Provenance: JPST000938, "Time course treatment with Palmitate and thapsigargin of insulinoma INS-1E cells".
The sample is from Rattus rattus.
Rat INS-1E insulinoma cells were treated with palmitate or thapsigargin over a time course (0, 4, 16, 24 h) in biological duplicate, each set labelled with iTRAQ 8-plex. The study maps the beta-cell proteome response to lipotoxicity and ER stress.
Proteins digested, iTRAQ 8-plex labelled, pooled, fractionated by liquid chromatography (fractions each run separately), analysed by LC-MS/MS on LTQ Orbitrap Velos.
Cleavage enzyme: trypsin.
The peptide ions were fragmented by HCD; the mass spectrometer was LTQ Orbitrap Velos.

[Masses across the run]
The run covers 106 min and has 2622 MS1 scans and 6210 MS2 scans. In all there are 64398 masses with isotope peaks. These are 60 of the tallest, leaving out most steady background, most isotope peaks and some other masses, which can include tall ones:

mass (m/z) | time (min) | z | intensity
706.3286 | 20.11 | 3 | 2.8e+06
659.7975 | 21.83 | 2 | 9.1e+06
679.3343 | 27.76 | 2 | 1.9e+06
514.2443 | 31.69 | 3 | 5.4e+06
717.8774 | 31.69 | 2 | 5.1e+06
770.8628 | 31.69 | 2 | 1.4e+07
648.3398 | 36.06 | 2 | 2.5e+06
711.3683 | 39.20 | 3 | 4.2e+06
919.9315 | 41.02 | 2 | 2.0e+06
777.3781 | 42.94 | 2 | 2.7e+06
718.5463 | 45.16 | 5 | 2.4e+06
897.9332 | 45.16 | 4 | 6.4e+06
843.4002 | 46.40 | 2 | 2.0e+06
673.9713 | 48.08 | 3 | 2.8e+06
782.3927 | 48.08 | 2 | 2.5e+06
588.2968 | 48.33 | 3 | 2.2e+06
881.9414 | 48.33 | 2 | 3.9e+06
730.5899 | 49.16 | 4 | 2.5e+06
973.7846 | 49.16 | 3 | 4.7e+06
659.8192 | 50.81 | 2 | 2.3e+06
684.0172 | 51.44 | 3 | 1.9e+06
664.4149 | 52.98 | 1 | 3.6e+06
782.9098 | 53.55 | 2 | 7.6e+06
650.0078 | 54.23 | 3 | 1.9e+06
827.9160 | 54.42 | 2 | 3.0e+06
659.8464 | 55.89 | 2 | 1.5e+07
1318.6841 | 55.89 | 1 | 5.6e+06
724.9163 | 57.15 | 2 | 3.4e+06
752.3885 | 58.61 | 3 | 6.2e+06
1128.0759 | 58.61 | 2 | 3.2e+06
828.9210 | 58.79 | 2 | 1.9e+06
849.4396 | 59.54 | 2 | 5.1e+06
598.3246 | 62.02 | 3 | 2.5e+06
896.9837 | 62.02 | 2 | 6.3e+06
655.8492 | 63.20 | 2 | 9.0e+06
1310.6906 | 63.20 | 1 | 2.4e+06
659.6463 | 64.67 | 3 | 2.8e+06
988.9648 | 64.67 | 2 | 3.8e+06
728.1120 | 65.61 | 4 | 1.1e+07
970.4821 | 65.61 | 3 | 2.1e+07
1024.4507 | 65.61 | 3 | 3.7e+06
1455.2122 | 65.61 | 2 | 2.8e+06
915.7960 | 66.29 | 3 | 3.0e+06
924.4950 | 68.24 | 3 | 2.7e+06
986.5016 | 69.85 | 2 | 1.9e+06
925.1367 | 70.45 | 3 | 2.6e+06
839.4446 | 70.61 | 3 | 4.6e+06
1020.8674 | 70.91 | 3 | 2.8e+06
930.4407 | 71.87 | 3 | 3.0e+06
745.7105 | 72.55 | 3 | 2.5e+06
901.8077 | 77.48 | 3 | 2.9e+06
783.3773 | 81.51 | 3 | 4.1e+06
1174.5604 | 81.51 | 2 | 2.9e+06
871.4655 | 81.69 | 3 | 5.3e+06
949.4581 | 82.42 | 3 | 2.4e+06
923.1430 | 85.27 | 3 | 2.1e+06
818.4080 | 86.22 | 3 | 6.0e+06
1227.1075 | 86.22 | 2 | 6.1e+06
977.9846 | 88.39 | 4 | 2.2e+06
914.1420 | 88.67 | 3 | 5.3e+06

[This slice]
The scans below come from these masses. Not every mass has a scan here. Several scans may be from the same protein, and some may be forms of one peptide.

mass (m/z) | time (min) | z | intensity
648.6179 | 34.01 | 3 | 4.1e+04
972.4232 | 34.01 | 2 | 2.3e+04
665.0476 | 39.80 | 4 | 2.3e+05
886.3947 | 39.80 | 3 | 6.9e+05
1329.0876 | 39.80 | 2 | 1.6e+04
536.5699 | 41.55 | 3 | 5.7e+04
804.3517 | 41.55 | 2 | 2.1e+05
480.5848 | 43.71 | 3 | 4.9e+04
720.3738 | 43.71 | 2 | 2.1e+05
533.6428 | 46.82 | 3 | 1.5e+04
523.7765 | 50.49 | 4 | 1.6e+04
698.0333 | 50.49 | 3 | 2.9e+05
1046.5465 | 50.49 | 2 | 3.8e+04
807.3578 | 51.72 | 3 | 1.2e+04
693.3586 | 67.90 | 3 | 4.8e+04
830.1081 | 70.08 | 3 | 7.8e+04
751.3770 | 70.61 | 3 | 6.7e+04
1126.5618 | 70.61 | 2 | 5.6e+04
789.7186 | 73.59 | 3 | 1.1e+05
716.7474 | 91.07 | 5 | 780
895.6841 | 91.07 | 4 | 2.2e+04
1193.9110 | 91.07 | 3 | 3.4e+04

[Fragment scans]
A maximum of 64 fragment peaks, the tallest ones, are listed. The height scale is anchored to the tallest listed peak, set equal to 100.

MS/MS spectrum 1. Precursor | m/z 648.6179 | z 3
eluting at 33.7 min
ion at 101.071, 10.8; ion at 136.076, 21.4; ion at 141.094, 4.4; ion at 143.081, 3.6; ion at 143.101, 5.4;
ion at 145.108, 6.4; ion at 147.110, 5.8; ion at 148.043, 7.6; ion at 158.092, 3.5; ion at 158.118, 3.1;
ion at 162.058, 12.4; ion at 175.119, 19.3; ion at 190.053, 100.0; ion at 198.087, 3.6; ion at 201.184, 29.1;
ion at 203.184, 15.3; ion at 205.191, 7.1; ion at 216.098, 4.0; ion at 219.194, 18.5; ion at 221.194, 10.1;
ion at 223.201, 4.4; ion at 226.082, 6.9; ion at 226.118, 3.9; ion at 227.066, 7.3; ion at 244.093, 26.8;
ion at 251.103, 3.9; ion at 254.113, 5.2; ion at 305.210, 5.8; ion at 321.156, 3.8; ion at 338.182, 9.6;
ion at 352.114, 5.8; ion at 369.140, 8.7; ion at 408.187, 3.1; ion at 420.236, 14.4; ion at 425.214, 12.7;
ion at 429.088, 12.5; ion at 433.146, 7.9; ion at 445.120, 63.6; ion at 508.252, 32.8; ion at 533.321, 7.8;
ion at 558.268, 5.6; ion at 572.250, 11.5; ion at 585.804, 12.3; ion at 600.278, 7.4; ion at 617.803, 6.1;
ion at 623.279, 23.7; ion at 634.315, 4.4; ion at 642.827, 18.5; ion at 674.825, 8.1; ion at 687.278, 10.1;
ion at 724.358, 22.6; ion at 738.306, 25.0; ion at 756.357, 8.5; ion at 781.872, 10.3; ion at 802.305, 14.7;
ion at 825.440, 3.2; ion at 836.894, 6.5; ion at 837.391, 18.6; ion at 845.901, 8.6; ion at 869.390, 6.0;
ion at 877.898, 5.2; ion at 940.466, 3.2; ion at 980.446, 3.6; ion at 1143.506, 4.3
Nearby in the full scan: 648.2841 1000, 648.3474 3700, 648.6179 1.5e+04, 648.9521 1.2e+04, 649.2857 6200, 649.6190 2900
Fragment annotation:
ion	m/z
y1 +R	175.12
y2 +Y	338.18
y3 +S	425.21
y4 +M[Oxidation]	572.25
y5 +D	687.28
y6 +D	802.31
y7^2 +K[iTRAQ8plex]	617.80
y8^2 +N	674.83
y9^2 +Y	756.36
y11^2 +QD	877.90
b1 +[Acetyl]-M[Oxidation]	190.05
y1-NH3	158.09
y2-NH3	321.16
y3-NH3	408.19
y4-CH4SO	508.25
y5-CH4SO	623.28
y6-CH4SO	738.31
y7-CH4SO^2	585.80
y8-CH4SO^2	642.83
y9-CH4SO^2	724.36
y11-CH4SO^2	845.90
y11-NH3^2	869.39
b2-CH4SO	254.11
b3-CH4SO	369.14
a1	162.06
internal DYNK[iTRAQ8plex]	825.44
immonium Q	101.07
immonium Y	136.08
cleaved tag	305.21
Possible peptides:
1. [Acetyl]-M[Oxidation]QDYNK[iTRAQ8plex]DDM[Oxidation]SYR (0.99)
Protein: LIM domain 7 (Lmo7, A0ABK0LP56, Rattus norvegicus)

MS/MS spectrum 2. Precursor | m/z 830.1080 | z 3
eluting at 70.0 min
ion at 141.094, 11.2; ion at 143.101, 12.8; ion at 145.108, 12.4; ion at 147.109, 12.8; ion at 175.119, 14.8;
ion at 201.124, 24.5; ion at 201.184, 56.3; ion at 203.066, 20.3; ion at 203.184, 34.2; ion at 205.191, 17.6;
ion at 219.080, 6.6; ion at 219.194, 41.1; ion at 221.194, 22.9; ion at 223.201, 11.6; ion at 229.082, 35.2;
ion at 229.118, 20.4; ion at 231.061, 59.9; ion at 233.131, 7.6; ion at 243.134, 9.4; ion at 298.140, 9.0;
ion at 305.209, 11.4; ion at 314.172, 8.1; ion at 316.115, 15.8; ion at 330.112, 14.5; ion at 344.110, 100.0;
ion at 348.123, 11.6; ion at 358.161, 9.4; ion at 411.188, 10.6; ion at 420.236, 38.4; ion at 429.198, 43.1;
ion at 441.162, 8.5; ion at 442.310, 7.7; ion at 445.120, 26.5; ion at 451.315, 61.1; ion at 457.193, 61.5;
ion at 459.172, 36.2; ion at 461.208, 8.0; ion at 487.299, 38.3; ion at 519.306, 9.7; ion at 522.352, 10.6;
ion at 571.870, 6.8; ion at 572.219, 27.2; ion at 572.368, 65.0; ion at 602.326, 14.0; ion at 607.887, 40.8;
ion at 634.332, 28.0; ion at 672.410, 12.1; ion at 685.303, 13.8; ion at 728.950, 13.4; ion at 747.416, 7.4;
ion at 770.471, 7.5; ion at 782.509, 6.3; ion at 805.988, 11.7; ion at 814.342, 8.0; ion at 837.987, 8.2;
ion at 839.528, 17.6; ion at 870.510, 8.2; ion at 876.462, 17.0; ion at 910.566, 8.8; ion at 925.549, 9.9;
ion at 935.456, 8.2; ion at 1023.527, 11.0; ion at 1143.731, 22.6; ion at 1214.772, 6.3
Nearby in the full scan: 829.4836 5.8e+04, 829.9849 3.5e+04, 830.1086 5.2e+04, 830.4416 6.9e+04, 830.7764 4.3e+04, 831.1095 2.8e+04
Fragment annotation:
ion	m/z
y1 +K[iTRAQ8plex]	451.32
y2^2 +K[iTRAQ8plex]	442.31
y4 +PY	1143.73
y4^2	572.37
y5 +A	1214.77
y5^2	607.89
y6^2 +E	672.41
y7^2 +L	728.95
y9^2 +AM[Oxidation]	837.99
b2 +[Acetyl]-AD	229.08
b3 +D	344.11
b4 +I	457.19
b5 +D	572.22
b6 +I	685.30
b7 +E	814.34
y9-CH4SO^2	805.99
a3	316.12
a4	429.20
internal EAP	298.14
internal IEA	314.17
internal EAM[Oxidation]-H2O	330.11
internal EAM[Oxidation]	348.12
internal DIE	358.16
internal DDID	459.17
internal IEAM[Oxidation]	461.21
cleaved tag	305.21
Possible peptides:
1. [Acetyl]-ADDIDIEAM[Oxidation]LEAPYK[iTRAQ8plex]K[iTRAQ8plex] (0.99)
Protein: RNA-binding protein 39 (Rbm39, Q5BJP4, Rattus norvegicus)

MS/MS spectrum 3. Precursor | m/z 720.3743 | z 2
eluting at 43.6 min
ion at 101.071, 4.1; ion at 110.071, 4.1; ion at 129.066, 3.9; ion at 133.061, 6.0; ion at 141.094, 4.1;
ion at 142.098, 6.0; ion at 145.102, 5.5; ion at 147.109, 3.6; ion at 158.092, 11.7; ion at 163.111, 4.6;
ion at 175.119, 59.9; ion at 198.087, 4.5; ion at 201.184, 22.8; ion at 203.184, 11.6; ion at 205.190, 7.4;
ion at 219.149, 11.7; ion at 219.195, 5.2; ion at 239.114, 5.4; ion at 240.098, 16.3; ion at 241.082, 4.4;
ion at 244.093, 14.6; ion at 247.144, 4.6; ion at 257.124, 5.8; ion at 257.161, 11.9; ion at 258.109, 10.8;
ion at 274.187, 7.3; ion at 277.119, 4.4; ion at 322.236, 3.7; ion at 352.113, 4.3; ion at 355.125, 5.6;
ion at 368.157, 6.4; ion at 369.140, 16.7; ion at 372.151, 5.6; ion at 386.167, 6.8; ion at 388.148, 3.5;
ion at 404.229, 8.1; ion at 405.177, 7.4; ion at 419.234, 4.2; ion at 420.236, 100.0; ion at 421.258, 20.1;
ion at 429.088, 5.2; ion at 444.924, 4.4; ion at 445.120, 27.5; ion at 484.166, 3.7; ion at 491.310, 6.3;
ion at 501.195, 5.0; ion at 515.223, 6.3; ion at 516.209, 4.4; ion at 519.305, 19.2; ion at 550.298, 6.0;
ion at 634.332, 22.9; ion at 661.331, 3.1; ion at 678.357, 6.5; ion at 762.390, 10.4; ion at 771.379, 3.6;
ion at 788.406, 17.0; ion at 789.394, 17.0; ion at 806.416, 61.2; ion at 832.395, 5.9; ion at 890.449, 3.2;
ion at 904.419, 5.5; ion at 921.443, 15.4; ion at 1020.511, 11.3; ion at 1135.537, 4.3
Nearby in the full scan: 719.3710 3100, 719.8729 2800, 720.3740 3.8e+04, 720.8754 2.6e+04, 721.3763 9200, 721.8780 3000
Fragment annotation:
ion	m/z
y1 +R	175.12
y2 +V	274.19
y3 +F	421.26
y4 +E	550.30
y5 +Q	678.36
y6 +Q	806.42
y7 +N[Deamidated]	921.44
y8 +V	1020.51
b1 +[iTRAQ8plex]-D	420.24
b2 +V	519.31
b3 +N[Deamidated]	634.33
b4 +Q	762.39
b5 +Q	890.45
y1-NH3	158.09
y2-NH3	257.16
y3-NH3	404.23
y5-NH3	661.33
y6-H2O	788.41
y6-NH3	789.39
y7-NH3	904.42
a2	491.31
internal FV-CO	219.15
internal QE-H2O	240.10
internal N[Deamidated]Q	244.09
internal FV	247.14
internal QQ	257.12
internal QE	258.11
internal EF	277.12
internal QQE-H2O	368.16
internal N[Deamidated]QQ	372.15
internal QQE	386.17
internal QEF	405.18
internal N[Deamidated]QQE	501.20
immonium Q	101.07
Possible peptides:
1. [iTRAQ8plex]-DVN[Deamidated]QQEFVR (0.99)
Protein: Small ribosomal subunit protein eS19 (Rps19, P17074, Rattus norvegicus)

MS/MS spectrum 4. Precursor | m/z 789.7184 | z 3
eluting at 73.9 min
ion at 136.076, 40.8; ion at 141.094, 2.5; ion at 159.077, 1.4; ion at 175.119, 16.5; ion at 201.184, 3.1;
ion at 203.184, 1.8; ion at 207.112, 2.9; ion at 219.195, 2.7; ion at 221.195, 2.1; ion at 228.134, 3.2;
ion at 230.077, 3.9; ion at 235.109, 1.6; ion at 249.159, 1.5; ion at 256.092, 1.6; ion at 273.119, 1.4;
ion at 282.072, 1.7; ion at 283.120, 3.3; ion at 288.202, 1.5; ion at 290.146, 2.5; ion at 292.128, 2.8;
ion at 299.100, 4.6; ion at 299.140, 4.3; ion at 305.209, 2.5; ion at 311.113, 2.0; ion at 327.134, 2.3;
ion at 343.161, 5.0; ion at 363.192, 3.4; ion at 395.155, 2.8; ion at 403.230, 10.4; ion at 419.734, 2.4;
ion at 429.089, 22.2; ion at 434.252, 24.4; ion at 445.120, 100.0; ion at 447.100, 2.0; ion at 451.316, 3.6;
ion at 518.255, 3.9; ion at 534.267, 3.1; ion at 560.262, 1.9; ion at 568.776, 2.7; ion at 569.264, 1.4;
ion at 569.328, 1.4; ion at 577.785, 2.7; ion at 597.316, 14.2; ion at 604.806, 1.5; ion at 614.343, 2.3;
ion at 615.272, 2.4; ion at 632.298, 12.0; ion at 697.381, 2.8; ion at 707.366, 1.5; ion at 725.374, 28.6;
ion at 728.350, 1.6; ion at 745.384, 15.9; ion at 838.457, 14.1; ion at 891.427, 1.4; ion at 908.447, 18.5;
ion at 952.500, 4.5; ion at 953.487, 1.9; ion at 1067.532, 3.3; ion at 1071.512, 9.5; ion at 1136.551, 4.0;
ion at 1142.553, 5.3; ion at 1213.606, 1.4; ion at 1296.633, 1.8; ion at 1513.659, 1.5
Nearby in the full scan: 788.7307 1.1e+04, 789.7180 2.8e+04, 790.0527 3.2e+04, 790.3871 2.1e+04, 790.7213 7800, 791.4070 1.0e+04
Fragment annotation:
ion	m/z
y1 +R	175.12
y2 +D	290.15
y3 +L	403.23
y4 +D	518.26
y5 +N	632.30
y6 +L	745.38
y7 +Y	908.45
y8 +Y	1071.51
y9 +A	1142.55
y10 +A	1213.61
b1 +[iTRAQ8plex]-E	434.25
b2 +Y	597.32
b3 +Q	725.37
b4 +L	838.46
b5 +N	952.50
b6 +D	1067.53
b9 +SAA	1296.63
y2-NH3	273.12
y5-NH3	615.27
y6-NH3	728.35
y7-NH3	891.43
b3-H2O	707.37
b7-H2O	1136.55
a2	569.33
a3	697.38
internal SA	159.08
internal AY-CO	207.11
internal LN	228.13
internal ND	230.08
internal AY	235.11
internal YQ	292.13
internal YY-CO	299.14
internal YY	327.13
internal LND	343.16
immonium Y	136.08
cleaved tag	305.21
b5 13C	953.49
Possible peptides:
1. [iTRAQ8plex]-EYQLNDSAAYYLNDLDR (0.99)
Protein: Guanine nucleotide-binding protein G(t) subunit alpha-3 (Gnat3, P29348, Rattus norvegicus) (or a close relative)

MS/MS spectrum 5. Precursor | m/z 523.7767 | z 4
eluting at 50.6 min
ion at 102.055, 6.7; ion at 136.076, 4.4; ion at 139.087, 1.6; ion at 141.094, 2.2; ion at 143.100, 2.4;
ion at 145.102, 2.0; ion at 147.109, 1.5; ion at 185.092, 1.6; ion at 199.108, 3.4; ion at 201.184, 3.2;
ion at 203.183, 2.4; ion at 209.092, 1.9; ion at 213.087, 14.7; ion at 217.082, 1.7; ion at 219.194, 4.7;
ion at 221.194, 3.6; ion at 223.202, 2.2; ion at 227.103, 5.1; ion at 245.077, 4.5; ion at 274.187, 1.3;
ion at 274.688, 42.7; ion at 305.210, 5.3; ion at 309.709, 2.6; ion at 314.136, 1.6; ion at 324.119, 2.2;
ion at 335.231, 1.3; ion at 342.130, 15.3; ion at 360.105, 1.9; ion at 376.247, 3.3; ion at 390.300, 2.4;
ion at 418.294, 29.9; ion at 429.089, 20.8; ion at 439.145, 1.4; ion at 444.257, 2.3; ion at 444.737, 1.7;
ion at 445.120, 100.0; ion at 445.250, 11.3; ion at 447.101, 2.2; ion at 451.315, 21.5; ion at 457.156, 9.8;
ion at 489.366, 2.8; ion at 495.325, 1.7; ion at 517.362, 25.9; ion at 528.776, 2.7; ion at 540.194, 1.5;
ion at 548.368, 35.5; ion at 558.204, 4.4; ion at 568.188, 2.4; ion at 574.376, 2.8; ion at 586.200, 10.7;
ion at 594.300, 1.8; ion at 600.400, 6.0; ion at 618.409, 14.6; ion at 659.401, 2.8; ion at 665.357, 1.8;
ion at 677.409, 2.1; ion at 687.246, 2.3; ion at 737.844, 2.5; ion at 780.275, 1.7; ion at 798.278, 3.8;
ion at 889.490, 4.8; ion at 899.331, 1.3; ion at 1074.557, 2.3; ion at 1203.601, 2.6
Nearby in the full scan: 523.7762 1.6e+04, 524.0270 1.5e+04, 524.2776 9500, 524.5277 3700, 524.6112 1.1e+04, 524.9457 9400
Fragment annotation:
ion	m/z
y1 +K[iTRAQ8plex]	451.32
y2 +P	548.37
y2^2	274.69
y3 +E	677.41
y5 +PD	889.49
y5^2	445.25
y10^2	737.84
b1 +[iTRAQ8plex]-L	418.29
b2 +V	517.36
b3 +T	618.41
b7	1074.56
b8 +E	1203.60
y3-H2O	659.40
b3-H2O	600.40
a1	390.30
a2	489.37
internal PD-CO	185.09
internal TP	199.11
internal PE-H2O	209.09
internal PD	213.09
internal ED-CO	217.08
internal PE	227.10
internal ED	245.08
internal PED-H2O	324.12
internal PED	342.13
internal EDD	360.11
internal PEDD	457.16
internal PEDDE	586.20
immonium E	102.06
cleaved tag	305.21
Possible peptides:
1. [iTRAQ8plex]-LVTPEDDEPDEPK[iTRAQ8plex] (0.99)
Protein: Protein VAC14 homolog (Vac14, Q80W92, Rattus norvegicus)

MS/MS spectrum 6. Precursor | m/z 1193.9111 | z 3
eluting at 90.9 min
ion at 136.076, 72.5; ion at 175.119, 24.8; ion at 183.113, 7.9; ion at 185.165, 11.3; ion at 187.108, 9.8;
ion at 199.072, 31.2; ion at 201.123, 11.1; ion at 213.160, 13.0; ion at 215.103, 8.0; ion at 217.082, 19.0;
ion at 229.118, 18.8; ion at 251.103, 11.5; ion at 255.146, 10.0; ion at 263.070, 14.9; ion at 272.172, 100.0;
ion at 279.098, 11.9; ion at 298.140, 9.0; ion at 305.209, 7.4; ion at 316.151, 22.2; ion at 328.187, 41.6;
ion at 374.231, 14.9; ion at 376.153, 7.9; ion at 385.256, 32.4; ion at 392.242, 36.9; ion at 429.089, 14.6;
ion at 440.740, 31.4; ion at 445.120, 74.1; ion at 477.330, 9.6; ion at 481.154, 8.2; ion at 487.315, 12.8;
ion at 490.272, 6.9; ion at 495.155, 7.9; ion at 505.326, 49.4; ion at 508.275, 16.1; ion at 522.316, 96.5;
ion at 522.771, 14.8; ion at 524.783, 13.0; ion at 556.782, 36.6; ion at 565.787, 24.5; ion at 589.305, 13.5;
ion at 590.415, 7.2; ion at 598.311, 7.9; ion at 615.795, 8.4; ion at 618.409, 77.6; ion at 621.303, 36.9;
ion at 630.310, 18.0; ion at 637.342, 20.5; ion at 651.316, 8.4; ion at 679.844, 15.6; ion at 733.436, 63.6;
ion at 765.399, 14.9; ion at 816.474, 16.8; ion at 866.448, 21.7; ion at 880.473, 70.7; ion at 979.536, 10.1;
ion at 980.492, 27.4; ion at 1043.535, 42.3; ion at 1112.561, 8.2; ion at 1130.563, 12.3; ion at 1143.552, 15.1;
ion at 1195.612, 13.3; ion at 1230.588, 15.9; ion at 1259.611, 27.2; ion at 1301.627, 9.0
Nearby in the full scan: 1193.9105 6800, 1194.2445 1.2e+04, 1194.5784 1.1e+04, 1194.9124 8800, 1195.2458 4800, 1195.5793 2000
Fragment annotation:
ion	m/z
y1 +R	175.12
y2 +P	272.17
y3 +L	385.26
y4 +H	522.32
y5 +D	637.34
y6 +Q	765.40
y7 +T	866.45
y8 +N	980.49
y9 +Y	1143.55
y10 +S	1230.59
y10^2	615.80
y11 +A	1301.63
y11^2	651.32
b1 +[iTRAQ8plex]-S	392.24
b2 +L	505.33
b3 +I	618.41
b4 +D	733.44
b5 +M[Oxidation]	880.47
b6 +Y	1043.54
b7 +S	1130.56
b8 +E	1259.61
y2-NH3	255.15
b2-H2O	487.32
b5-CH4SO	816.47
b6-CH4SO	979.54
b7-H2O	1112.56
b8-CH4SO	1195.61
a2	477.33
a3	590.42
internal LS-H2O	183.11
internal VL-CO	185.17
internal DV-CO	187.11
internal SE-H2O	199.07
internal LS	201.12
internal VL	213.16
internal DV	215.10
internal SE	217.08
internal ID	229.12
internal YS	251.10
internal DM[Oxidation]	263.07
internal DY	279.10
internal SEV-H2O	298.14
internal SEV	316.15
internal VLD	328.19
internal IDM[Oxidation]	376.15
internal SDYD	481.15
immonium Y	136.08
cleaved tag	305.21
Possible peptides:
1. [iTRAQ8plex]-SLIDM[Oxidation]YSEVLDVLSDYDASYNTQDHLPR (0.99)
Protein: Dynamin-like GTPase OPA1, mitochondrial (Opa1, Q2TA68, Rattus norvegicus)

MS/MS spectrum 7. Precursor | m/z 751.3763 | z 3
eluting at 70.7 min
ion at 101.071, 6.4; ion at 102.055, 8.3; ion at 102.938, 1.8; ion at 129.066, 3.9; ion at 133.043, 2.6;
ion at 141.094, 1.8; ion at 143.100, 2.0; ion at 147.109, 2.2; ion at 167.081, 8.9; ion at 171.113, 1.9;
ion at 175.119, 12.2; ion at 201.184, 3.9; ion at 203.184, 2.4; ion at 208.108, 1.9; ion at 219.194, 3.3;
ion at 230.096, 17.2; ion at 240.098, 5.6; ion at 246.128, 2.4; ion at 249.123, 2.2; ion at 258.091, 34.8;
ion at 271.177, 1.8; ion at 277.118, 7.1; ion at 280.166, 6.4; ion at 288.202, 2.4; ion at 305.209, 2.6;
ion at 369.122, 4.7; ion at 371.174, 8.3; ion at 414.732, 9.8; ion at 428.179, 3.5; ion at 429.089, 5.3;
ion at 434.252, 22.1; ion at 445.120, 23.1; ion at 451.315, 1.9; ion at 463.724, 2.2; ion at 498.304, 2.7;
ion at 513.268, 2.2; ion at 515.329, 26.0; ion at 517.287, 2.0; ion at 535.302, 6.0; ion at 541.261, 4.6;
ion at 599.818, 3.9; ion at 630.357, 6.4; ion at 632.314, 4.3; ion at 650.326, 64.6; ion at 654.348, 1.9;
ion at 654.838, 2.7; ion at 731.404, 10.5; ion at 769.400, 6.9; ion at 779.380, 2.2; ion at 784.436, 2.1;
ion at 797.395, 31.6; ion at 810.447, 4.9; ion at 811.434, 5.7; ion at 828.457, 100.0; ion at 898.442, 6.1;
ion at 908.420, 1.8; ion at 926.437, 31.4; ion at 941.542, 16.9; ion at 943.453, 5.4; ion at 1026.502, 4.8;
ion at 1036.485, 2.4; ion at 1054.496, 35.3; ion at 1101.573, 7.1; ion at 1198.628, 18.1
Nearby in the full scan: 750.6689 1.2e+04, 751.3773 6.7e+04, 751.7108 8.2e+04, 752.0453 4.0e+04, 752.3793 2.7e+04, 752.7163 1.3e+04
Fragment annotation:
ion	m/z
y1 +R	175.12
y2 +L	288.20
y4 +NL	515.33
y5 +D	630.36
y6 +T	731.40
y7 +P	828.46
y7^2	414.73
y8 +L	941.54
y9 +C[Carbamidomethyl]	1101.57
y10 +P	1198.63
y10^2	599.82
b1 +[iTRAQ8plex]-E	434.25
b2 +T	535.30
b3 +D	650.33
b4 +F	797.40
b5 +E	926.44
b6 +Q	1054.50
y2-NH3	271.18
y4-NH3	498.30
y7-H2O	810.45
y7-NH3	811.43
y11-H2O^2	654.84
b2-H2O	517.29
b3-H2O	632.31
b4-H2O	779.38
b6-H2O	1036.49
a4	769.40
a5	898.44
a6	1026.50
internal PC[Carbamidomethyl]-CO	230.10
internal FE-CO	249.12
internal PC[Carbamidomethyl]	258.09
internal FE	277.12
internal PC[Carbamidomethyl]L	371.17
internal PTDN	428.18
internal PTDNL	541.26
internal PTDNLL	654.35
immonium Q	101.07
immonium E	102.06
immonium C(cam)	133.04
cleaved tag	305.21
Possible peptides:
1. [iTRAQ8plex]-ETDFEQPC[Carbamidomethyl]LPTDNLLR (0.99)
Protein: Ubiquitin carboxyl-terminal hydrolase 10 (Usp10, Q3KR59, Rattus norvegicus)

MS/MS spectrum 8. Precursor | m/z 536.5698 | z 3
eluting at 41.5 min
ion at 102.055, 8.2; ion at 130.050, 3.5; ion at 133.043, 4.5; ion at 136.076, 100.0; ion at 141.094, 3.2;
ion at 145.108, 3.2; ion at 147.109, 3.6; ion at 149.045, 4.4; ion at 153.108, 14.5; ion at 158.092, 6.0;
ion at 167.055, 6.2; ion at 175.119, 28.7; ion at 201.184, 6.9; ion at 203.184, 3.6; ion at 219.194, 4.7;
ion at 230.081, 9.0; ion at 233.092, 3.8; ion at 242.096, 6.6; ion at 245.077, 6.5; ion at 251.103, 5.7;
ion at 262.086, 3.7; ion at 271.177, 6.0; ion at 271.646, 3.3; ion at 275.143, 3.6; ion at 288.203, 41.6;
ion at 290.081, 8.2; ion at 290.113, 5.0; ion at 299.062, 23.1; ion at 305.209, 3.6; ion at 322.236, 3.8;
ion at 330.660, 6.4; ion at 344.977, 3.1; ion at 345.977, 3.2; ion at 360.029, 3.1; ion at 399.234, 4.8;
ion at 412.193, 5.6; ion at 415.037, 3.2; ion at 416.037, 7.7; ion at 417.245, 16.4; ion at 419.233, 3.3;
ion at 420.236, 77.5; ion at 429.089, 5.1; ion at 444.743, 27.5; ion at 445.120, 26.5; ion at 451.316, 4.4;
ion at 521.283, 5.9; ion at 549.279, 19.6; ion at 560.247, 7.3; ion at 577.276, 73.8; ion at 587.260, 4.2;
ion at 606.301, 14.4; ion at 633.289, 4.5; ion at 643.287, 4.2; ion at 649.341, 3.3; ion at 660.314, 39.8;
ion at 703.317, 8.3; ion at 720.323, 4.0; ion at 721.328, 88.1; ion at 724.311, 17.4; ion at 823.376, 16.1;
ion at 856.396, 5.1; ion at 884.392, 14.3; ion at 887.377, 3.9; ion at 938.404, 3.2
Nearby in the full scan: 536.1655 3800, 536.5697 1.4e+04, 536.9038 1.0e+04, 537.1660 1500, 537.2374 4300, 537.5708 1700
Fragment annotation:
ion	m/z
y1 +R	175.12
y2 +L	288.20
y3 +E	417.25
y4 +C[Carbamidomethyl]	577.28
y5 +M[Oxidation]	724.31
y6 +Y	887.38
b1 +[iTRAQ8plex]-D	420.24
b2 +E	549.28
b3 +G	606.30
b4 +D	721.33
b5 +Y	884.39
y1-NH3	158.09
y2-NH3	271.18
y3-H2O	399.23
y4-NH3	560.25
y5-CH4SO	660.31
y6-CH4SO	823.38
y7-CH4SO	938.40
b4-H2O	703.32
a2	521.28
a5	856.40
internal C[Carbamidomethyl]E-CO	262.09
internal C[Carbamidomethyl]E	290.08
immonium E	102.06
immonium C(cam)	133.04
immonium Y	136.08
cleaved tag	305.21
Possible peptides:
1. [iTRAQ8plex]-DEGDYM[Oxidation]C[Carbamidomethyl]ELR (0.99)
Protein: Thy-1 membrane glycoprotein (Thy1, P01830, Rattus norvegicus)

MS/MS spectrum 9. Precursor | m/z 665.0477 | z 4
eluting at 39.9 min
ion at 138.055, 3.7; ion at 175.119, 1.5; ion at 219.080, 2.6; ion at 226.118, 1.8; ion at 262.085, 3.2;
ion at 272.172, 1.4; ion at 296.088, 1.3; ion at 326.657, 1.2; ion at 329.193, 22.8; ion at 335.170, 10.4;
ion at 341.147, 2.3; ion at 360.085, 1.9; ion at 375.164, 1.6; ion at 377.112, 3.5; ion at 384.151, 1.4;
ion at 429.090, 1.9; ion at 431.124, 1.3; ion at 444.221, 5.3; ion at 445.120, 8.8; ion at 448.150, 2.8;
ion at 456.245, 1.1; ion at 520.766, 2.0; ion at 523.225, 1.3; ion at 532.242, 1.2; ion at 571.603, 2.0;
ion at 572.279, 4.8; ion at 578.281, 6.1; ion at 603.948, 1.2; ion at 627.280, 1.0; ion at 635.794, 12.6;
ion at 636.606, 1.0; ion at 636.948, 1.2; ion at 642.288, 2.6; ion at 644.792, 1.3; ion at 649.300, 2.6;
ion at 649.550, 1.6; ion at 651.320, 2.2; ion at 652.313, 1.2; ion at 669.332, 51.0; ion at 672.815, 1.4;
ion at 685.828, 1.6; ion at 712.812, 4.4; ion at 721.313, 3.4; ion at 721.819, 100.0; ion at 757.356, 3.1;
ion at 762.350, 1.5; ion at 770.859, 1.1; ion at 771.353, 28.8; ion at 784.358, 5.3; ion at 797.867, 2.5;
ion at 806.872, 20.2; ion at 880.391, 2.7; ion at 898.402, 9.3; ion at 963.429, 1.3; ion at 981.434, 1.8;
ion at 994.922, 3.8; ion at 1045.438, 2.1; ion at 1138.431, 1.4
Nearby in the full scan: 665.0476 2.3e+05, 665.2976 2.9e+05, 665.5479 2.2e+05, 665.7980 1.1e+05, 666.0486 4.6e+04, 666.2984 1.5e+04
Fragment annotation:
ion	m/z
y1 +R	175.12
y2 +P	272.17
y3 +G	329.19
y4 +D	444.22
y5 +Q	572.28
y6 +P	669.33
y6^2	335.17
y7 +D	784.36
y8 +N	898.40
y9 +M[Oxidation]	1045.44
y9^2	523.23
b5^2	456.25
b6^2 +E	520.77
b7^2 +D	578.28
b8^2 +D	635.79
b10^2 +GD	721.82
b11^2 +V	771.35
b12^2 +A	806.87
b13^2 +M[Oxidation]	880.39
b15^2 +ND	994.92
y6-H2O	651.32
y6-NH3^2	326.66
y9-CH4SO	981.43
b8-NH3^2	627.28
b10-H2O^2	712.81
b11-H2O^2	762.35
b12-H2O^2	797.87
internal AM[Oxidation]	219.08
internal PQ	226.12
internal M[Oxidation]N	262.09
internal DPQ	341.15
internal M[Oxidation]ND	377.11
internal AM[Oxidation]ND	448.15
y6-H2O 13C	652.31
Possible peptides:
1. [iTRAQ8plex]-SSRFEEDDGDVAM[Oxidation]NDPQDGPR (0.99)
Protein: Nuclear RNA export factor 1 (Nxf1, O88984, Rattus norvegicus)

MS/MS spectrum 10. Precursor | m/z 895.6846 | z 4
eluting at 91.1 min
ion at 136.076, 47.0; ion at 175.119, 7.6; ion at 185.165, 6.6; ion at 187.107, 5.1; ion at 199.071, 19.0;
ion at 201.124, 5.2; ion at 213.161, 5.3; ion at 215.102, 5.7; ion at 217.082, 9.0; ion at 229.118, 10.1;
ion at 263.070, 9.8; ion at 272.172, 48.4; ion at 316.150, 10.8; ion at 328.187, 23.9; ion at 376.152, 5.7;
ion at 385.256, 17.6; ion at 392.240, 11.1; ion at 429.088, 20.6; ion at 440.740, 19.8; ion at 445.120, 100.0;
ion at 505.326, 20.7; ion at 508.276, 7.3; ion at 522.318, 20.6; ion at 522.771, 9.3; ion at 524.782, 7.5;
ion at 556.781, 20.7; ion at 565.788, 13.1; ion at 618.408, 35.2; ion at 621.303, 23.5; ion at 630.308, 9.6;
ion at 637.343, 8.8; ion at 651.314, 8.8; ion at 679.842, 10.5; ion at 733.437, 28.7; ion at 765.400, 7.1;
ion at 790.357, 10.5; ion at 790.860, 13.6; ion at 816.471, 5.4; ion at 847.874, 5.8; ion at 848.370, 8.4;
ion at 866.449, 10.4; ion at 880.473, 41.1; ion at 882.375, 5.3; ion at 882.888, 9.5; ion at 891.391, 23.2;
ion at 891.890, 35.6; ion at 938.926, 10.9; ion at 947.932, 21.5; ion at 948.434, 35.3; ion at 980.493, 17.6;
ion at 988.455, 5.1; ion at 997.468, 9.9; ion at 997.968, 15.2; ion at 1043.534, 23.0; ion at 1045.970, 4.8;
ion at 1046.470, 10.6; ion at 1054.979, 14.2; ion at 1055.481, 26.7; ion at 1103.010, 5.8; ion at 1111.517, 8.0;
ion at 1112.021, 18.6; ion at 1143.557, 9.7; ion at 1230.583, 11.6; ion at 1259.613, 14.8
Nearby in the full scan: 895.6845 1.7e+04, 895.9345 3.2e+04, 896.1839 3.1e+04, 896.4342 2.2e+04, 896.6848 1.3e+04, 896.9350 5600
Same neutral mass as scan 6, in a different charge state and at about the same time. Shared peaks include scan 6's y4, y5, y6, y7, y8, y9, y10 and y11^2.
Fragment annotation:
ion	m/z
y1 +R	175.12
y2 +P	272.17
y3 +L	385.26
y4 +H	522.32
y5 +D	637.34
y6 +Q	765.40
y7 +T	866.45
y8 +N	980.49
y9 +Y	1143.56
y10 +S	1230.58
y11^2 +A	651.31
y13^2 +YD	790.36
y14^2 +D	847.87
y15^2 +S	891.39
y16^2 +L	947.93
y17^2 +V	997.47
y18^2 +D	1054.98
y19^2 +L	1111.52
b1 +[iTRAQ8plex]-S	392.24
b2 +L	505.33
b3 +I	618.41
b4 +D	733.44
b5 +M[Oxidation]	880.47
b6 +Y	1043.53
b8 +SE	1259.61
y15-H2O^2	882.38
y15-NH3^2	882.89
y16-H2O^2	938.93
y17-H2O^2	988.46
y18-H2O^2	1045.97
y18-NH3^2	1046.47
y19-NH3^2	1103.01
b5-CH4SO	816.47
internal VL-CO	185.17
internal DV-CO	187.11
internal SE-H2O	199.07
internal LS	201.12
internal VL	213.16
internal DV	215.10
internal SE	217.08
internal ID	229.12
internal DM[Oxidation]	263.07
internal SEV	316.15
internal VLD	328.19
internal IDM[Oxidation]	376.15
immonium Y	136.08
y13^2 13C	790.86
y14^2 13C	848.37
y15^2 13C	891.89
y16^2 13C	948.43
y17^2 13C	997.97
y18^2 13C	1055.48
y19^2 13C	1112.02
Possible peptides:
1. [iTRAQ8plex]-SLIDM[Oxidation]YSEVLDVLSDYDASYNTQDHLPR (0.99)
Protein: Dynamin-like GTPase OPA1, mitochondrial (Opa1, Q2TA68, Rattus norvegicus)

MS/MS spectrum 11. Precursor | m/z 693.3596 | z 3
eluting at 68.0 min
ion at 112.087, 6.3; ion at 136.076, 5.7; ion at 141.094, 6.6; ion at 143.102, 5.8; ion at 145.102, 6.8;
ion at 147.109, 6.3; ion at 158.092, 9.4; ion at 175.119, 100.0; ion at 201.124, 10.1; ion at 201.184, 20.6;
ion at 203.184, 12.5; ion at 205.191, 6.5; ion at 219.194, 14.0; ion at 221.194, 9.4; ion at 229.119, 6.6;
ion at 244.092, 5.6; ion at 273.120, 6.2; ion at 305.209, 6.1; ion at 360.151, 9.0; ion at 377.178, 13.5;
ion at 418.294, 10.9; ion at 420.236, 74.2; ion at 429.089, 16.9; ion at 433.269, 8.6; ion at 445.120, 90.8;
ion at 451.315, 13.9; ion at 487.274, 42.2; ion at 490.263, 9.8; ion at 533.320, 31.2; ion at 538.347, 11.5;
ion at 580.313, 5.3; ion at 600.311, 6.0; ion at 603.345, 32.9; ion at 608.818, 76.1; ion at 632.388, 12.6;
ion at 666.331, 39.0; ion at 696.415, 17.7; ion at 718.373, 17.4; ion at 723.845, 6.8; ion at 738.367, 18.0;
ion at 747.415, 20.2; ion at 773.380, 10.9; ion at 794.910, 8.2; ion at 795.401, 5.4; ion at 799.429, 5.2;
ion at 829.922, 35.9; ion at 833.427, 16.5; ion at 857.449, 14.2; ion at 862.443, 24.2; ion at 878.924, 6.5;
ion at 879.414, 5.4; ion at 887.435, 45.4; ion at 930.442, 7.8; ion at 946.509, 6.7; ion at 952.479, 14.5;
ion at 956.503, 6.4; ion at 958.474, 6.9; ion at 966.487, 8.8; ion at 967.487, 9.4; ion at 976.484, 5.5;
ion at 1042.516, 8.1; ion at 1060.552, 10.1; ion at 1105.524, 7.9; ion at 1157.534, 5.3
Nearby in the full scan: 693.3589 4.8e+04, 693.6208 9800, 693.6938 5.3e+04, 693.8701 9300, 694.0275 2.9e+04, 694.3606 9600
Fragment annotation:
ion	m/z
y1 +R	175.12
y3 +SD	377.18
y4 +I	490.26
y5 +L	603.35
y6 +D	718.37
y8^2 +VR	487.27
y10^2 +NE	608.82
y11^2 +D	666.33
y12^2 +D	723.85
y13^2 +V	773.38
y14^2 +I	829.92
b1 +[iTRAQ8plex]-D	420.24
b2 +I	533.32
b3 +V	632.39
b4 +D	747.42
b5 +D	862.44
b6 +N	976.48
b7 +E	1105.52
b10^2 +VRD	738.37
b11^2 +L	794.91
b14^2 +ISD	952.48
y1-NH3	158.09
y2-NH3	273.12
y3-NH3	360.15
y7-NH3	857.45
y10-NH3^2	600.31
b6-H2O	958.47
internal IS	201.12
internal EV	229.12
internal NE	244.09
immonium R-NH3	112.09
cleaved tag	305.21
b11^2 13C	795.40
Possible peptides:
1. [iTRAQ8plex]-DIVDDNEVRDLISDR (0.99)
Protein: AT-rich interactive domain-containing protein 2 (Arid2, D3ZJU0, Rattus norvegicus)

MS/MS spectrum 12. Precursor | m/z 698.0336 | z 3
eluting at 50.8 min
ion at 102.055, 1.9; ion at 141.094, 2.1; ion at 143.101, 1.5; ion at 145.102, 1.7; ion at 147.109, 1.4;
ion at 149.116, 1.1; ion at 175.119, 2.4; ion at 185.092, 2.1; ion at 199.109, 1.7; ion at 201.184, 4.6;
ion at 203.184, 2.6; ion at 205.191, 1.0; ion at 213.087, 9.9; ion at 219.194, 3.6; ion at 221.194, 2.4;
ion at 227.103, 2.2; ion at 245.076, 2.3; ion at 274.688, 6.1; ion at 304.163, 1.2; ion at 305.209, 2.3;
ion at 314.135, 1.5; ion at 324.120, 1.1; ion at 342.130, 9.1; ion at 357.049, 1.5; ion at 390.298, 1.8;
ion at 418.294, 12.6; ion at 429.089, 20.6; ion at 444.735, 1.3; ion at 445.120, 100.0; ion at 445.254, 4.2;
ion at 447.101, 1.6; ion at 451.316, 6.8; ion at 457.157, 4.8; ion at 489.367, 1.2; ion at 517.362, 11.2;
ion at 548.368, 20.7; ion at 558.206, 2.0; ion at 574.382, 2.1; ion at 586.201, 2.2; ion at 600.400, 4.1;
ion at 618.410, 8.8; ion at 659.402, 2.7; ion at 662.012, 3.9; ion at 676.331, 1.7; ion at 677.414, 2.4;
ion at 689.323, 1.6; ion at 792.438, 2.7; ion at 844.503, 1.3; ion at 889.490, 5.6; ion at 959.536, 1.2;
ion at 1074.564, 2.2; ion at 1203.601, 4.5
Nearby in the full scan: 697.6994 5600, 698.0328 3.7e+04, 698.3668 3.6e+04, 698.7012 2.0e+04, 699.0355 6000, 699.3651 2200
Same neutral mass as scan 5, at another charge and at about the same time. Recurring here: that scan's b7, b8, y1, y2, y2^2, y3, y5 and y5^2.
Fragment annotation:
ion	m/z
y1 +K[iTRAQ8plex]	451.32
y2 +P	548.37
y2^2	274.69
y3 +E	677.41
y4 +D	792.44
y5 +P	889.49
y5^2	445.25
y9^2	689.32
b1 +[iTRAQ8plex]-L	418.29
b2 +V	517.36
b3 +T	618.41
b5 +PE	844.50
b6 +D	959.54
b7 +D	1074.56
b8 +E	1203.60
y3-H2O	659.40
b3-H2O	600.40
a1	390.30
a2	489.37
internal PED-H2O	324.12
internal PED	342.13
internal PEDD	457.16
internal PEDDE	586.20
immonium E	102.06
cleaved tag	305.21
Possible peptides:
1. [iTRAQ8plex]-LVTPEDDEPDEPK[iTRAQ8plex] (0.99)
Protein: Protein VAC14 homolog (Vac14, Q80W92, Rattus norvegicus)

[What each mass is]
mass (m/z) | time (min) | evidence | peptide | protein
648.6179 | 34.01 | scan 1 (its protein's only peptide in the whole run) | [Acetyl]-M[Oxidation]QDYNK[iTRAQ8plex]DDM[Oxidation]SYR | Lmo7 (rests on one peptide)
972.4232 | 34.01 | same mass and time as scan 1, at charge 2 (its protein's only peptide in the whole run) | [Acetyl]-M[Oxidation]QDYNK[iTRAQ8plex]DDM[Oxidation]SYR | Lmo7 (rests on one peptide)
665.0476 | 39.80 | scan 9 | [iTRAQ8plex]-SSRFEEDDGDVAM[Oxidation]NDPQDGPR | Nxf1
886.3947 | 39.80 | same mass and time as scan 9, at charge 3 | [iTRAQ8plex]-SSRFEEDDGDVAM[Oxidation]NDPQDGPR | Nxf1
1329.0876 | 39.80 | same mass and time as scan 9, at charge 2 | [iTRAQ8plex]-SSRFEEDDGDVAM[Oxidation]NDPQDGPR | Nxf1
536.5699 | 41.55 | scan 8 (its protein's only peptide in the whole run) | [iTRAQ8plex]-DEGDYM[Oxidation]C[Carbamidomethyl]ELR | Thy1 (rests on one peptide)
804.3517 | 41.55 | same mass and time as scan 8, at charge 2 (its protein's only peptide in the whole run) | [iTRAQ8plex]-DEGDYM[Oxidation]C[Carbamidomethyl]ELR | Thy1 (rests on one peptide)
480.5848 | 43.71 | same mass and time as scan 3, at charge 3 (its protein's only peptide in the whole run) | [iTRAQ8plex]-DVN[Deamidated]QQEFVR | Rps19 (rests on one peptide)
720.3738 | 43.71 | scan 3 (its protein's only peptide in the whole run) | [iTRAQ8plex]-DVN[Deamidated]QQEFVR | Rps19 (rests on one peptide)
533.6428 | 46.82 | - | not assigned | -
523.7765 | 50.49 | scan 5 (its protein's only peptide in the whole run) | [iTRAQ8plex]-LVTPEDDEPDEPK[iTRAQ8plex] | Vac14 (rests on one peptide)
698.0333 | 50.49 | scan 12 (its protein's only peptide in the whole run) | [iTRAQ8plex]-LVTPEDDEPDEPK[iTRAQ8plex] | Vac14 (rests on one peptide)
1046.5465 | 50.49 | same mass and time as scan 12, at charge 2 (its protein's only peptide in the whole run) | [iTRAQ8plex]-LVTPEDDEPDEPK[iTRAQ8plex] | Vac14 (rests on one peptide)
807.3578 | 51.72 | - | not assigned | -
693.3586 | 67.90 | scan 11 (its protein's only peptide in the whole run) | [iTRAQ8plex]-DIVDDNEVRDLISDR | Arid2 (rests on one peptide)
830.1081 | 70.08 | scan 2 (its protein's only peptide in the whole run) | [Acetyl]-ADDIDIEAM[Oxidation]LEAPYK[iTRAQ8plex]K[iTRAQ8plex] | Rbm39 (rests on one peptide)
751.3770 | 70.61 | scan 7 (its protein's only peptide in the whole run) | [iTRAQ8plex]-ETDFEQPC[Carbamidomethyl]LPTDNLLR | Usp10 (rests on one peptide)
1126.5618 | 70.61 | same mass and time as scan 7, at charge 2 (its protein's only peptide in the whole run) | [iTRAQ8plex]-ETDFEQPC[Carbamidomethyl]LPTDNLLR | Usp10 (rests on one peptide)
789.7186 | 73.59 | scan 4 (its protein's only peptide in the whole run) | [iTRAQ8plex]-EYQLNDSAAYYLNDLDR | Gnat3 (or a close relative) (rests on one peptide)
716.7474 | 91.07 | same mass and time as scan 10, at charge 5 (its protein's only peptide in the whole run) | [iTRAQ8plex]-SLIDM[Oxidation]YSEVLDVLSDYDASYNTQDHLPR | Opa1 (rests on one peptide)
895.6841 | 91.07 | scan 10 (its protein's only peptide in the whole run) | [iTRAQ8plex]-SLIDM[Oxidation]YSEVLDVLSDYDASYNTQDHLPR | Opa1 (rests on one peptide)
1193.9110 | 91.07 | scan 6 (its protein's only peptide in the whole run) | [iTRAQ8plex]-SLIDM[Oxidation]YSEVLDVLSDYDASYNTQDHLPR | Opa1 (rests on one peptide)